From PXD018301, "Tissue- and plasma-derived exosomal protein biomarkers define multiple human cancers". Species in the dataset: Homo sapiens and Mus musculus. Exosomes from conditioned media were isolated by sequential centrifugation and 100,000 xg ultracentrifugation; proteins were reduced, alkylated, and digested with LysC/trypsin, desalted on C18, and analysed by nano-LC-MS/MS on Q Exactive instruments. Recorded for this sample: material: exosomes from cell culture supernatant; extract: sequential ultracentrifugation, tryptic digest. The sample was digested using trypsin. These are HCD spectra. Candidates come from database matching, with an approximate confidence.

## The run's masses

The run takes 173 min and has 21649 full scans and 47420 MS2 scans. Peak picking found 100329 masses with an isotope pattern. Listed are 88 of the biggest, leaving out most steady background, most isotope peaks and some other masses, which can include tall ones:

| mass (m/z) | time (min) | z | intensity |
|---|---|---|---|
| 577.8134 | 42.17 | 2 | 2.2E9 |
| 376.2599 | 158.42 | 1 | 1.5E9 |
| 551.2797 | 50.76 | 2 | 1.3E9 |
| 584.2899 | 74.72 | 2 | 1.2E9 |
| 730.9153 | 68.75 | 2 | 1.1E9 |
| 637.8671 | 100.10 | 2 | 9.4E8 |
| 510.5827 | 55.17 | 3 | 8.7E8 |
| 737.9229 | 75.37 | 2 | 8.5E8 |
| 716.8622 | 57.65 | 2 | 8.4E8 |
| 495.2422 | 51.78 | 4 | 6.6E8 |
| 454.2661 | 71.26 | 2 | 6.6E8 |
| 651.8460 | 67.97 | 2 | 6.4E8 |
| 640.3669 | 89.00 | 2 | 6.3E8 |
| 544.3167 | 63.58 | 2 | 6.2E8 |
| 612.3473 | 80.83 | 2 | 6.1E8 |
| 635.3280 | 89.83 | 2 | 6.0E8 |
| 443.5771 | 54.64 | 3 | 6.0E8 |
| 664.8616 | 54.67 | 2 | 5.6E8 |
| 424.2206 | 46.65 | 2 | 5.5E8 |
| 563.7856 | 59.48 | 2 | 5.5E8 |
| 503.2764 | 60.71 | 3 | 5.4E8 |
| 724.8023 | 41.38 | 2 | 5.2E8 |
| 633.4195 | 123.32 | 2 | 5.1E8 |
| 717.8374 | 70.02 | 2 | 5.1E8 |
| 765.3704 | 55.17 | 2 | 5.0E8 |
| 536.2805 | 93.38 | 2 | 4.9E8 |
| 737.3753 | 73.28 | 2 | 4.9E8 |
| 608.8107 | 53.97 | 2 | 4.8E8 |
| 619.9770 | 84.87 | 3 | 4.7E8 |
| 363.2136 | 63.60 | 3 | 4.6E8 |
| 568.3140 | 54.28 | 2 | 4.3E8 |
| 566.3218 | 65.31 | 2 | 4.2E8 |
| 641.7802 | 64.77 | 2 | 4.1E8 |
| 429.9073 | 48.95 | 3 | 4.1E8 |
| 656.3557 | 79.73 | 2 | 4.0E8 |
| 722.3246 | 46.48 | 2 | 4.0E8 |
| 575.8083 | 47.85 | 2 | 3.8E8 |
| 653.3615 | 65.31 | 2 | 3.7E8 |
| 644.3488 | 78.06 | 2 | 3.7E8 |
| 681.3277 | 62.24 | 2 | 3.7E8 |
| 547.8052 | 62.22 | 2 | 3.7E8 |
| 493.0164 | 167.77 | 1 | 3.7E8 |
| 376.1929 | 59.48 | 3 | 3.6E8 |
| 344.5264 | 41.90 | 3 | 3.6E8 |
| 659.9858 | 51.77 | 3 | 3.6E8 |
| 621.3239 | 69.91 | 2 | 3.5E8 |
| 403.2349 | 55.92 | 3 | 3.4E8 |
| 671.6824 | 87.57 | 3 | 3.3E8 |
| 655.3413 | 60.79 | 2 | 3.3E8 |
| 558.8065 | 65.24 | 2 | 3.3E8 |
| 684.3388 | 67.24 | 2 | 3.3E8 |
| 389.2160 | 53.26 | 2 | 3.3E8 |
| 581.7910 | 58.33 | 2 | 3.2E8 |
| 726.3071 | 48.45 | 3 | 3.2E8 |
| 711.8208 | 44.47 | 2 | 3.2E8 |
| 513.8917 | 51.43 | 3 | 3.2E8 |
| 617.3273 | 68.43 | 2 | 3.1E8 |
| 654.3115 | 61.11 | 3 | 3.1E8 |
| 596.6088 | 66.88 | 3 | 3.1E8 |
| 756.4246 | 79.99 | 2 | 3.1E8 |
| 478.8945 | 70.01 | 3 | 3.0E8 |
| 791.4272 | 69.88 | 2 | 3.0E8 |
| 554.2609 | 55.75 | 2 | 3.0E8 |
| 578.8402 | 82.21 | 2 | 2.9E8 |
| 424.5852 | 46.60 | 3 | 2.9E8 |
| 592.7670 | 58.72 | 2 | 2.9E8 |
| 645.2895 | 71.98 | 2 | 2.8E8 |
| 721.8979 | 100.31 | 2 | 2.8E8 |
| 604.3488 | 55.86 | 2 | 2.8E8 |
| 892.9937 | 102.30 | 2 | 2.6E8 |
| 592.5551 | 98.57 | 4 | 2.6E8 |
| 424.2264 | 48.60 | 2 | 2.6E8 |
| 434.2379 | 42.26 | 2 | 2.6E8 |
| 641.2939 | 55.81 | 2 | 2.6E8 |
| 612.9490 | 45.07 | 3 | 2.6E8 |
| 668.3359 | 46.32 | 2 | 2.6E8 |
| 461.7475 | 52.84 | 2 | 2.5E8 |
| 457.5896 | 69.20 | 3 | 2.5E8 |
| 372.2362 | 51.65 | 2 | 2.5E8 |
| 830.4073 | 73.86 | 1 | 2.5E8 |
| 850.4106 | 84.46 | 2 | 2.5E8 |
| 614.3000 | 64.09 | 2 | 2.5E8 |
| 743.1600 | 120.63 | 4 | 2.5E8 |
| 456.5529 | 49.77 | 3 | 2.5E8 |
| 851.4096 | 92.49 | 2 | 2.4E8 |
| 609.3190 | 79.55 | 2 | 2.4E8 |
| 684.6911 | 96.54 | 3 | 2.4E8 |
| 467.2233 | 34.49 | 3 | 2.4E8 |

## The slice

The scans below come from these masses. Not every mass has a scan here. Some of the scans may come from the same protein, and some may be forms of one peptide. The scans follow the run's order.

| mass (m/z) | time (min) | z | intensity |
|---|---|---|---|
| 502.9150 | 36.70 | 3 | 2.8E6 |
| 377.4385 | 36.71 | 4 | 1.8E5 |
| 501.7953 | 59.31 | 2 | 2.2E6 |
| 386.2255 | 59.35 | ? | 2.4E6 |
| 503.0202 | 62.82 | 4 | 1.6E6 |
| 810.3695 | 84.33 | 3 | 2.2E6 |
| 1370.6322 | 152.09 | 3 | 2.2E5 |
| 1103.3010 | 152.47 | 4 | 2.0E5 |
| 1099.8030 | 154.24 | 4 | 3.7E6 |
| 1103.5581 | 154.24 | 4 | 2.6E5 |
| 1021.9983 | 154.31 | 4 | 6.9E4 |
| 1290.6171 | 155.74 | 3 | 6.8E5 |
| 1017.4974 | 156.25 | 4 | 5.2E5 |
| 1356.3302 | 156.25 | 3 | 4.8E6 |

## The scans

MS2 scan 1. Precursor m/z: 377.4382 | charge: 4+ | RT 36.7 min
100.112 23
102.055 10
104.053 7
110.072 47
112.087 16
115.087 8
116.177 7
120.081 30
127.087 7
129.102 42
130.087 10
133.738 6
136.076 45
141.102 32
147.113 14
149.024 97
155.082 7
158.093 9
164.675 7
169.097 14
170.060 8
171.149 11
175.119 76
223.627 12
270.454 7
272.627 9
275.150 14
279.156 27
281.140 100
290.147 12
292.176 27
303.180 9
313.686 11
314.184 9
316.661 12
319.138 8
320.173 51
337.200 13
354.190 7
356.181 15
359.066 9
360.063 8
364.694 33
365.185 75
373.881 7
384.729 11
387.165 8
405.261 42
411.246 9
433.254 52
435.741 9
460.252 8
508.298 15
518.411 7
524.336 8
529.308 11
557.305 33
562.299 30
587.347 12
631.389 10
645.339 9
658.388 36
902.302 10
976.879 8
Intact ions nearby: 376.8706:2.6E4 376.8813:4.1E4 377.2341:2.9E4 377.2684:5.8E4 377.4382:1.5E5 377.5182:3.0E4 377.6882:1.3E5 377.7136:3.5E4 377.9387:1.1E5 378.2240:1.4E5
What each peak is: immonium E (102.055) | immonium R-NH3 (112.087) | immonium Y (136.076) | internal-PA-CO (141.102) | y1-NH3+ (158.093) | internal-PA (169.097) | y1+ (175.119) | y3++ (223.627) | y4-NH3++ (272.627) | y4++ (281.140) | y2+ (290.147) | a2+ (292.176) | y5++ (316.661) | b2+ (320.173) | y6-H2O++ (356.181) | y6++ (365.185) | internal-N(deam)RD (387.165) | a3+ (405.261) | b3+ (433.254) | b4+ (562.299) | b5-H2O+ (645.339)
Peptide call: RYIETDPAN(deam)RDR (near certain, 98%)
Protein: Gelsolin (GSN, Q3SX14, Bos taurus), a common contaminant

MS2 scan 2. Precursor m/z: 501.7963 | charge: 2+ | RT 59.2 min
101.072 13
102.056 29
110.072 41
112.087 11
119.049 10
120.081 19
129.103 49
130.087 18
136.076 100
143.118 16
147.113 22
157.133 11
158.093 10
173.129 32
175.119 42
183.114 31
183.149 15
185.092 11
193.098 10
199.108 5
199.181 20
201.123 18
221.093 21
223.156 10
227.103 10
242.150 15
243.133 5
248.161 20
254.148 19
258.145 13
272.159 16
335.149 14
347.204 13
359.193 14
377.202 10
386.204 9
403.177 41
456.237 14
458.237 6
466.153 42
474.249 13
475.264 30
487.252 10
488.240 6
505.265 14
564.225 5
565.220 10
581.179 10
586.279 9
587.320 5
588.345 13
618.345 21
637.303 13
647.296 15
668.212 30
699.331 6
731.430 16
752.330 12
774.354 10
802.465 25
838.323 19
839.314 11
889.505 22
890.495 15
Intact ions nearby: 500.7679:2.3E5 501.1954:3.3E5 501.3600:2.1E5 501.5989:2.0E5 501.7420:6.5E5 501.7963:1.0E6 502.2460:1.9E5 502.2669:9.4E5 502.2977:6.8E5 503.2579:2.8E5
What each peak is: immonium Q (101.072) | immonium E (102.056) | y1-H2O+ (129.103) | y1-NH3+ (130.087) | y1+ (147.113) | a2+ (173.129) | b2-H2O+ (183.114) | b2+ (201.123) | y2+ (248.161) | b3-H2O+ (254.148) | b3+ (272.159) | y3-H2O+ (359.193) | y3+ (377.202) | y4-H2O+ (487.252) | y4-NH3+ (488.240) | y4+ (505.265) | y5+ (618.345) | y6+ (731.430) | y7+ (802.465) | y8+ (889.505)
Peptide call: LSALLQETK (near certain, 99%)
Protein: General vesicular transport factor p115 (USO1, O60763)

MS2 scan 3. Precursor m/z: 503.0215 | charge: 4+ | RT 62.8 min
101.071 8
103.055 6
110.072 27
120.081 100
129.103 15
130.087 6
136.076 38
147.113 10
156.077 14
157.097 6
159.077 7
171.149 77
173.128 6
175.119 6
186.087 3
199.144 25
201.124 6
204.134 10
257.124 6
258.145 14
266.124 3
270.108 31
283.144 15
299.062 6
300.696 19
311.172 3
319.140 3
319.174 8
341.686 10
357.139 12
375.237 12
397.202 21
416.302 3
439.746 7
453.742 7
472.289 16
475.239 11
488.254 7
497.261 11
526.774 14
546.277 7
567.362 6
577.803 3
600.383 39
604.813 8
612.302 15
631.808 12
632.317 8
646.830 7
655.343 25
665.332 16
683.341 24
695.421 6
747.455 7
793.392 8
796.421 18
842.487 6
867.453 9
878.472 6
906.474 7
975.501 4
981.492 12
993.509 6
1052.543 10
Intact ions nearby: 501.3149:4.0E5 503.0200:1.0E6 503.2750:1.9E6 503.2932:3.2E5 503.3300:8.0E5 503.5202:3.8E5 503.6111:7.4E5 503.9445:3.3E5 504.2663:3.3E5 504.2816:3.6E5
What each peak is: immonium Q (101.071) | immonium H (110.072) | immonium F (120.081) | y1-H2O+ (129.103) | y1-NH3+ (130.087) | y1+ (147.113) | internal-PGD (270.108) | y5++ (300.696) | internal-SPGD (357.139) | b6++ (397.202) | y3+ (416.302) | b7++ (453.742) | b8-H2O++ (488.254) | b8++ (497.261) | y5+ (600.383) | b11++ (631.808) | b5+ (665.332) | y6+ (747.455) | b6+ (793.392) | b7+ (906.474) | b8-H2O+ (975.501) | b8+ (993.509)
Peptide call: IEREHQISPGDFPSLRK (near certain, 99%)
Protein: EH domain-containing protein 1 (EHD1, Q9H4M9)
Another precursor seems to contribute: VVTGVANALAHRYH/3 at m/z 503.28, with y1+ (156.077) | b2+ (199.144) | y2+ (319.140) | y3+ (475.239) | y4+ (612.302) | y5+ (683.341) | y6+ (796.421) | y7+ (867.453) | y9+ (1052.543)

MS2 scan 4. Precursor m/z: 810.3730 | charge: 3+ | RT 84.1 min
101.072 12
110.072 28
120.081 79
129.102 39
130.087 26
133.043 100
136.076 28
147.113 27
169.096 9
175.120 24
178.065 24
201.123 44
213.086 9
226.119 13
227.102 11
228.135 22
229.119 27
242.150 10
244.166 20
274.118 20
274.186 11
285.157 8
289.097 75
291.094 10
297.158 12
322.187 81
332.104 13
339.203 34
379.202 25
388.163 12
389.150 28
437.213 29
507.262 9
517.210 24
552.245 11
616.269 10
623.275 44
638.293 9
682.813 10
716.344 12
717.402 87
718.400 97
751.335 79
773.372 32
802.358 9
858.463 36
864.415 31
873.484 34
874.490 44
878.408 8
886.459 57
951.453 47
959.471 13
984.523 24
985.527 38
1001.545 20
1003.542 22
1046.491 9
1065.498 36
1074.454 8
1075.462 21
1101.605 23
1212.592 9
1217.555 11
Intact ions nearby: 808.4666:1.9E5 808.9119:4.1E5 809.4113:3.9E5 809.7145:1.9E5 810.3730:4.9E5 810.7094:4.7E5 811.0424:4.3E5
What each peak is: immonium Q (101.072) | immonium F (120.081) | immonium C(cam) (133.043) | y1+ (175.120) | y2+ (322.187) | internal-C(cam)GN (332.104) | internal-GLC(cam)G (388.163) | y3+ (437.213) | y4+ (552.245) | y5+ (623.275) | b12++ (682.813) | b6+ (716.344) | y6+ (751.335) | b7+ (773.372) | a8+ (858.463) | y7+ (864.415) | b8+ (886.459) | y8+ (951.453) | b9+ (1046.491) | y9+ (1065.498) | b11+ (1217.555)
Peptide call: LRGQTC(cam)GLC(cam)GNFNSIQADDFR (near certain, 99%)
Protein: Mucin-5AC (MUC5AC, P98088)

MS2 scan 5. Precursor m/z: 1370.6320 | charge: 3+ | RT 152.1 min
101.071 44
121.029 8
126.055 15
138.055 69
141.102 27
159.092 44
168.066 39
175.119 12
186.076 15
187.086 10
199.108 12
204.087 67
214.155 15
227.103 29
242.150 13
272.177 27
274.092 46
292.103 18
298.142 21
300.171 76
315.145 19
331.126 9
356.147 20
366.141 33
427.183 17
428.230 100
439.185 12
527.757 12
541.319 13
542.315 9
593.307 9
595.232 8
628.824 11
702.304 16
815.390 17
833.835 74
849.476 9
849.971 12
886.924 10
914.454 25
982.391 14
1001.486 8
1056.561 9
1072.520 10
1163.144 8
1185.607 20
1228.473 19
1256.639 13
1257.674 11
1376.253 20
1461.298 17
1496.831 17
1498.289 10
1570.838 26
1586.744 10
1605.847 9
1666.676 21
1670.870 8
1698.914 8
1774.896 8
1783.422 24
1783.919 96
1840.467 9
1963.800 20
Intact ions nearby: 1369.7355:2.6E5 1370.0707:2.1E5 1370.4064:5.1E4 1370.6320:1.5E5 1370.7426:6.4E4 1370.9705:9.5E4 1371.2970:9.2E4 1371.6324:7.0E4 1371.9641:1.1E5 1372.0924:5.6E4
What each peak is: immonium W (159.092) | y1+ (175.119) | internal-SGAD (331.126) | internal-PPED (439.185) | b10-H2O++ (527.757) | b11++ (593.307) | y4+ (595.232) | b12++ (628.824) | b6+ (702.304) | b7+ (815.390) | y13++ (833.835) | b17++ (886.924) | b8+ (914.454) | y16++ (982.391) | b9+ (1001.486) | b10+ (1072.520) | b11+ (1185.607) | y9+ (1228.473) | b12+ (1256.639) | b16+ (1586.744) | y13+ (1666.676) | y16+ (1963.800)
Peptide call: HC(cam)GYLALVSALASGADWLFIPEAPPEDGWENFMC(cam)ER picked at isotope +1 (very likely, 90%)
Protein: ATP-dependent 6-phosphofructokinase, liver type (PFKL, P17858)

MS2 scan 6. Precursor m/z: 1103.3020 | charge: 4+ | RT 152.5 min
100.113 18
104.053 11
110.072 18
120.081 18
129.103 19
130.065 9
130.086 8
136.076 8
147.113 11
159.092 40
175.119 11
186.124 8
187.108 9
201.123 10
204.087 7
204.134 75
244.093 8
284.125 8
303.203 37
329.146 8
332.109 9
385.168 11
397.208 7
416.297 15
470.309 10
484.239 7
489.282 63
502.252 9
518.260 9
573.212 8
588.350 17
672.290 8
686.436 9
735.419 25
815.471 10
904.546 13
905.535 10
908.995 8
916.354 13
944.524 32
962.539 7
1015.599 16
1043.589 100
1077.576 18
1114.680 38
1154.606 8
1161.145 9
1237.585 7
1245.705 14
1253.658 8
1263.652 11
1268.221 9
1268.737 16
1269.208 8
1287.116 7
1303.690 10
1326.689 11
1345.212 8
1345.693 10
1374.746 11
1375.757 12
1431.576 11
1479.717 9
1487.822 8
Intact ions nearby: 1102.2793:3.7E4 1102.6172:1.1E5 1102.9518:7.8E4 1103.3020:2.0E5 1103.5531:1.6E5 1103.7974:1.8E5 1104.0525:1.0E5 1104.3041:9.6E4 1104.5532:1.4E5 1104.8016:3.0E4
What each peak is: immonium M (104.053) | immonium F (120.081) | y1-H2O+ (129.103) | y1-NH3+ (130.086) | y1+ (147.113) | immonium W (159.092) | y2-H2O+ (186.124) | y2-NH3+ (187.108) | y2+ (204.134) | internal-DQ (244.093) | internal-PGE (284.125) | y3+ (303.203) | internal-TDD (332.109) | internal-PGEL (397.208) | y4+ (489.282) | y5+ (588.350) | b6+ (686.436) | y6+ (735.419) | b7+ (815.471) | b8+ (944.524) | y8+ (962.539) | a9+ (1015.599) | b9+ (1043.589) | y9+ (1077.576) | b22++ (1237.585) | y10+ (1263.652) | b23++ (1287.116) | y12+ (1479.717)
Peptide call: IGRFVIEEVPGELM(ox)QEDLATDDVMLLDTWDQVFVWVGK picked at isotope +1 (likely, 70%); else IGRFVIEEVP(ox)GELMQEDLATDDVMLLDTWDQVFVWVGK picked at isotope +1 (long shot, 10%); else IGRFVIEEVPGELMQEDLATDDVM(ox)LLDTWDQVFVWVGK picked at isotope +1 (long shot, 10%)
Localization is not certain.
Protein: Gelsolin (GSN, Q3SX14, Bos taurus), a common contaminant

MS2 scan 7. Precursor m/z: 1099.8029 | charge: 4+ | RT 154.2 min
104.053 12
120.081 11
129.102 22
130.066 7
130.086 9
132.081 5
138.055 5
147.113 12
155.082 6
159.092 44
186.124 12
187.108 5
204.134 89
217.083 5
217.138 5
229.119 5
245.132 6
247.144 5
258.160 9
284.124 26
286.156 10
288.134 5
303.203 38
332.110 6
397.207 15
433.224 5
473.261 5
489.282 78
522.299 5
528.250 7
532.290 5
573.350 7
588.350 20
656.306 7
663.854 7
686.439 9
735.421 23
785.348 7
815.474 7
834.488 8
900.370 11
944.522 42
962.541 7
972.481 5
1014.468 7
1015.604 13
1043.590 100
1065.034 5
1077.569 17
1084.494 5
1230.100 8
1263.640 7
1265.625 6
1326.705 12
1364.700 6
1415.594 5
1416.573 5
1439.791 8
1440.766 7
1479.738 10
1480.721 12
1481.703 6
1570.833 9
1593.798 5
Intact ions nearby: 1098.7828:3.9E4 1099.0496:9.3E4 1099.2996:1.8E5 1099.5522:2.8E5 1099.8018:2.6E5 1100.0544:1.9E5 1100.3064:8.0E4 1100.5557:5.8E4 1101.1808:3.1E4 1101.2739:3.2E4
What each peak is: immonium M (104.053) | immonium F (120.081) | y1-H2O+ (129.102) | y1-NH3+ (130.086) | y1+ (147.113) | internal-PG (155.082) | immonium W (159.092) | y2-H2O+ (186.124) | y2-NH3+ (187.108) | y2+ (204.134) | internal-TD (217.083) | internal-LM-CO (217.138) | internal-EV (229.119) | internal-LM (245.132) | internal-FV (247.144) | internal-VW-CO (258.160) | internal-PGE (284.124) | internal-VW (286.156) | internal-TW (288.134) | y3+ (303.203) | internal-TDD (332.110) | internal-PGEL (397.207) | internal-FVW (433.224) | y8-NH3++ (473.261) | y4+ (489.282) | b9++ (522.299) | internal-PGELM (528.250) | internal-VFVW (532.290) | b5+ (573.350) | y5+ (588.350) | internal-PGELMQ (656.306) | b12++ (663.854) | b6+ (686.439) | y6+ (735.421) | b7+ (815.474) | y7+ (834.488) | b8+ (944.522) | y8+ (962.541) | b9+ (1043.590) | y9+ (1077.569) | b12+ (1326.705) | y11+ (1364.700) | b13+ (1439.791) | y12+ (1479.738) | b14+ (1570.833)
Peptide call: IGRFVIEEVPGELMQEDLATDDVMLLDTWDQVFVWVGK picked at isotope +3 (very likely, 90%); else IGRFVIEEVPGELMQ(deam)EDLATDDVMLLDTWDQVFVWVGK picked at isotope +2 (long shot, 5%)
Either deamidation, or the instrument picked a heavier isotope.
Protein: Gelsolin (GSN, Q3SX14, Bos taurus), a common contaminant

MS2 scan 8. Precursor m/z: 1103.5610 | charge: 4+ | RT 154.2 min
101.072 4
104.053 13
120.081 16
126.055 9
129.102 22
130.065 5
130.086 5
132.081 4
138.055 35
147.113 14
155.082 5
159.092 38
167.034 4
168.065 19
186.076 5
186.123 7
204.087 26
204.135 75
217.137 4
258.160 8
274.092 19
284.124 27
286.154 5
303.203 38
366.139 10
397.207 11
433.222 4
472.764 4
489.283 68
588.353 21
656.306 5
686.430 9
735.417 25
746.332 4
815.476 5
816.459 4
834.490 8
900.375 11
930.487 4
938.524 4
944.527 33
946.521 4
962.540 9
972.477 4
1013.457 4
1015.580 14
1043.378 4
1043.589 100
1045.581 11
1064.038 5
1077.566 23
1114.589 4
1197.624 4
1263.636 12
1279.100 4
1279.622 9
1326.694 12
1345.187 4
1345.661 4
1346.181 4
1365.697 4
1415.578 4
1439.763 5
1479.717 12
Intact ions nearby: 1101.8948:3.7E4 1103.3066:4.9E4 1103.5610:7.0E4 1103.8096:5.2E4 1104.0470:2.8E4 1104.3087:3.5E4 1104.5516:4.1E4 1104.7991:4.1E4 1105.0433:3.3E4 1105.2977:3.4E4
What each peak is: immonium Q (101.072) | immonium M (104.053) | immonium F (120.081) | y1-H2O+ (129.102) | y1-NH3+ (130.086) | y1+ (147.113) | internal-PG (155.082) | immonium W (159.092) | y2-H2O+ (186.123) | y2+ (204.135) | internal-VW-CO (258.160) | internal-PGE (284.124) | internal-VW (286.154) | y3+ (303.203) | internal-PGEL (397.207) | internal-FVW (433.222) | b8++ (472.764) | y4+ (489.283) | y5+ (588.353) | internal-PGELMQ (656.306) | b6+ (686.430) | y6+ (735.417) | b7+ (815.476) | y7+ (834.490) | b8+ (944.527) | y8+ (962.540) | b9+ (1043.589) | b19++ (1064.038) | y9+ (1077.566) | b20++ (1114.589) | y10+ (1263.636) | b12+ (1326.694) | b13+ (1439.763) | y12+ (1479.717)
Peptide call: IGRFVIEEVPGELMQEDLATDDVM(ox)LLDTWDQVFVWVGK picked at isotope +2 (toss-up, 60%); else IGRFVIEEVPGELM(ox)QEDLATDDVMLLDTWDQVFVWVGK picked at isotope +2 (long shot, 15%); else IGRFVIEEVPGELMQ(deam)EDLATDDVM(ox)LLDTWDQVFVWVGK picked at isotope +1 (long shot, 10%)
Protein: Gelsolin (GSN, Q3SX14, Bos taurus), a common contaminant

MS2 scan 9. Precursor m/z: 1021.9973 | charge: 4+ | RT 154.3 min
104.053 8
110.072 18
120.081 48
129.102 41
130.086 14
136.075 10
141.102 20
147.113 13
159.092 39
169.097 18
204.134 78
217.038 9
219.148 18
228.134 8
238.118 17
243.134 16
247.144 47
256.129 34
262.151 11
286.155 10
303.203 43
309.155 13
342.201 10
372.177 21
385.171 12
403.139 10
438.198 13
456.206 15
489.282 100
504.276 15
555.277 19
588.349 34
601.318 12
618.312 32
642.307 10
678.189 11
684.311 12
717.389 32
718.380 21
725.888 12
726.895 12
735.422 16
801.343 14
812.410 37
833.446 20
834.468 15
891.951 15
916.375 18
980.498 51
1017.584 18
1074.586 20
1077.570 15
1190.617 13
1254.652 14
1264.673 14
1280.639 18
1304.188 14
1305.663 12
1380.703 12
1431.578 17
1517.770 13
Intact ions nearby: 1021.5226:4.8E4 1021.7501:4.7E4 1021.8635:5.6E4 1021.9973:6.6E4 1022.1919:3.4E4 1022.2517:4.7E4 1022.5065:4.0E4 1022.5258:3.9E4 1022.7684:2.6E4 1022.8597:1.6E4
What each peak is: immonium M (104.053) | immonium F (120.081) | y1-H2O+ (129.102) | y1-NH3+ (130.086) | y1+ (147.113) | immonium W (159.092) | y2+ (204.134) | a2+ (219.148) | internal-QV (228.134) | internal-IE (243.134) | b2+ (247.144) | internal-VW (286.155) | y3+ (303.203) | internal-VIE (342.201) | internal-IEE (372.177) | y4+ (489.282) | y5+ (588.349) | b5+ (618.312) | b6+ (717.389) | y6+ (735.422) | y9+ (1077.570)
Peptide call: FVIEEVPGELM(ox)QEDLATDDVMLLDTWDQVFVWVGK picked at isotope +2 (long shot, 35%); else FVIEEVPGELMQEDLATDDVM(ox)LLDTWDQVFVWVGK picked at isotope +2 (long shot, 20%); else FVIEEVPGELMQEDLATDDVMLLDTW(ox)DQVFVWVGK picked at isotope +2 (long shot, 15%); else FVIEEVP(ox)GELMQEDLATDDVMLLDTWDQVFVWVGK picked at isotope +2 (long shot, 10%)
Localization is not certain.
Protein: Gelsolin (GSN, Q3SX14, Bos taurus), a common contaminant

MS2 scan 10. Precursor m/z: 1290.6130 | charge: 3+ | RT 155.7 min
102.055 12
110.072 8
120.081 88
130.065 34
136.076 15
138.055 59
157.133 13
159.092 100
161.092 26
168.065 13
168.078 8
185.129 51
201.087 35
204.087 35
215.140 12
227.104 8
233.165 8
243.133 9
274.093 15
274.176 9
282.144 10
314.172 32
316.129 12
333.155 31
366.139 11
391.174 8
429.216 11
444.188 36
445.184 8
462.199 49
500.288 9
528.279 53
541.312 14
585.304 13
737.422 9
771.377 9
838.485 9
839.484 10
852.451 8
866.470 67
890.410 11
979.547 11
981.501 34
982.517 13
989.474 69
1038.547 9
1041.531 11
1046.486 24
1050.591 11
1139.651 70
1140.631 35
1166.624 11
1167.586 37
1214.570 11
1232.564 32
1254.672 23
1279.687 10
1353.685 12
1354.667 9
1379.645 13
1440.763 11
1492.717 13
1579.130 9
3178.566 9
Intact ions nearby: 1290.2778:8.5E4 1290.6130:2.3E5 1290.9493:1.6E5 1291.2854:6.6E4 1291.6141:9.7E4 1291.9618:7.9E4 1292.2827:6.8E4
What each peak is: immonium E (102.055) | immonium F (120.081) | immonium Y (136.076) | internal-AL-CO (157.133) | immonium W (159.092) | y2+ (161.092) | b2-H2O+ (168.078) | internal-AL (185.129) | internal-AE (201.087) | internal-EL-CO (215.140) | internal-EP (227.104) | internal-EL (243.133) | y3+ (274.176) | internal-PPS (282.144) | internal-LAE (314.172) | b3-NH3+ (316.129) | b3+ (333.155) | internal-GWF (391.174) | internal-PPSF (429.216) | b4-H2O+ (444.188) | b4+ (462.199) | internal-PPSFV (528.279) | internal-PPSFVG (585.304) | b8+ (890.410) | b9+ (989.474) | b10+ (1046.486) | y11+ (1139.651) | b11-H2O+ (1214.570) | b11+ (1232.564) | y12+ (1254.672) | b12+ (1379.645) | y14+ (1440.763) | b13+ (1492.717)
Peptide call: QGFEPPSFVGWFLGWDDNYWSVDPLDRALAELAA picked at isotope +1 (likely, 70%); else QGFEPPSFVGWFLGWDDN(deam)YWSVDPLDRALAELAA (long shot, 20%)
Either deamidation, or the instrument picked a heavier isotope.
Protein: Gelsolin (GSN, Q3SX14, Bos taurus), a common contaminant

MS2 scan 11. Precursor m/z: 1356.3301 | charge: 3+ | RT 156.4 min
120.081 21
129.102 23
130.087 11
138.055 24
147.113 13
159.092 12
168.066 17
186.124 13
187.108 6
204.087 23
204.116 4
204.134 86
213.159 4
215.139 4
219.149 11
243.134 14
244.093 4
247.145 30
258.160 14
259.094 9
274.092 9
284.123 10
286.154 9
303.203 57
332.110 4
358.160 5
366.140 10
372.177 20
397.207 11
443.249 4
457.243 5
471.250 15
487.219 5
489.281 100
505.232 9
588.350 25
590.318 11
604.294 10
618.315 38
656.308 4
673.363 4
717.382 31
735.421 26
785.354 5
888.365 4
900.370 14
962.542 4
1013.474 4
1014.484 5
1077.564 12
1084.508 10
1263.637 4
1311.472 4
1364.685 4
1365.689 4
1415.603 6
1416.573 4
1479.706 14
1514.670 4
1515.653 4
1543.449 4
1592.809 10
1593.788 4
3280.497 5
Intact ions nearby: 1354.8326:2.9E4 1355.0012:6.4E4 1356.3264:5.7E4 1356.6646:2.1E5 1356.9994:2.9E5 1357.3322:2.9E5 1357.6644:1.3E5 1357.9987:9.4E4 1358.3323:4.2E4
What each peak is: immonium F (120.081) | y1-H2O+ (129.102) | y1-NH3+ (130.087) | y1+ (147.113) | immonium W (159.092) | y2-H2O+ (186.124) | y2-NH3+ (187.108) | y2+ (204.134) | internal-VI (213.159) | internal-IE-CO (215.139) | a2+ (219.149) | internal-IE (243.134) | internal-DQ (244.093) | b2+ (247.145) | internal-VW-CO (258.160) | internal-EE (259.094) | internal-PGE (284.123) | internal-VW (286.154) | y3+ (303.203) | internal-TDD (332.110) | internal-EEV (358.160) | internal-IEE (372.177) | internal-PGEL (397.207) | internal-LLDT (443.249) | y4+ (489.281) | y5+ (588.350) | a5+ (590.318) | b5+ (618.315) | internal-PGELMQ (656.308) | b6+ (717.382) | y6+ (735.421) | y8+ (962.542) | y9+ (1077.564) | y10+ (1263.637) | y11+ (1364.685) | y11+ iso1 (1365.689) | y12+ (1479.706) | y13+ (1592.809)
Peptide call: FVIEEVPGELMQEDLATDDVMLLDTWDQVFVWVGK (very likely, 90%)
Protein: Gelsolin (GSN, Q3SX14, Bos taurus), a common contaminant

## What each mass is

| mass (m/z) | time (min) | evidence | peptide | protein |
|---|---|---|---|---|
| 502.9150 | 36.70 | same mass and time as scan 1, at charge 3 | RYIETDPAN(deam)RDR | GSN of Bos taurus, a contaminant |
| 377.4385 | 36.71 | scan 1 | RYIETDPAN(deam)RDR | GSN of Bos taurus, a contaminant |
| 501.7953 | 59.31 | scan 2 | LSALLQETK | USO1 |
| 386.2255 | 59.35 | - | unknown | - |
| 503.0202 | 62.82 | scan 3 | IEREHQISPGDFPSLRK | EHD1 |
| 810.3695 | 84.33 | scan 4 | LRGQTC(cam)GLC(cam)GNFNSIQADDFR | MUC5AC |
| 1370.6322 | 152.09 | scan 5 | HC(cam)GYLALVSALASGADWLFIPEAPPEDGWENFMC(cam)ER picked at isotope +1 | PFKL |
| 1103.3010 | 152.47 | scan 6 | IGRFVIEEVPGELM(ox)QEDLATDDVMLLDTWDQVFVWVGK picked at isotope +1 (site uncertain) | GSN of Bos taurus, a contaminant |
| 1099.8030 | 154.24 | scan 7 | IGRFVIEEVPGELMQEDLATDDVMLLDTWDQVFVWVGK picked at isotope +3 | GSN of Bos taurus, a contaminant |
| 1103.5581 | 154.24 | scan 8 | IGRFVIEEVPGELMQEDLATDDVM(ox)LLDTWDQVFVWVGK picked at isotope +2 (modification uncertain) | GSN of Bos taurus, a contaminant |
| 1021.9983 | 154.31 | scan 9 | FVIEEVPGELM(ox)QEDLATDDVMLLDTWDQVFVWVGK picked at isotope +2 (site uncertain) | GSN of Bos taurus, a contaminant |
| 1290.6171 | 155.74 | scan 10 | QGFEPPSFVGWFLGWDDNYWSVDPLDRALAELAA picked at isotope +1 (uncertain) | GSN of Bos taurus, a contaminant |
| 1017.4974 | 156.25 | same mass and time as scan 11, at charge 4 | FVIEEVPGELMQEDLATDDVMLLDTWDQVFVWVGK | GSN of Bos taurus, a contaminant |
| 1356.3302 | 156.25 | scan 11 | FVIEEVPGELMQEDLATDDVMLLDTWDQVFVWVGK | GSN of Bos taurus, a contaminant |

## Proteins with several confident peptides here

- Scans 1, 6, 7, 8, 9, 10 and 11: 4 peptides of Gelsolin (GSN, Q3SX14, Bos taurus), a common contaminant. These scans cover residues 625-662, 678-689 and 698-731 of its 731 residues.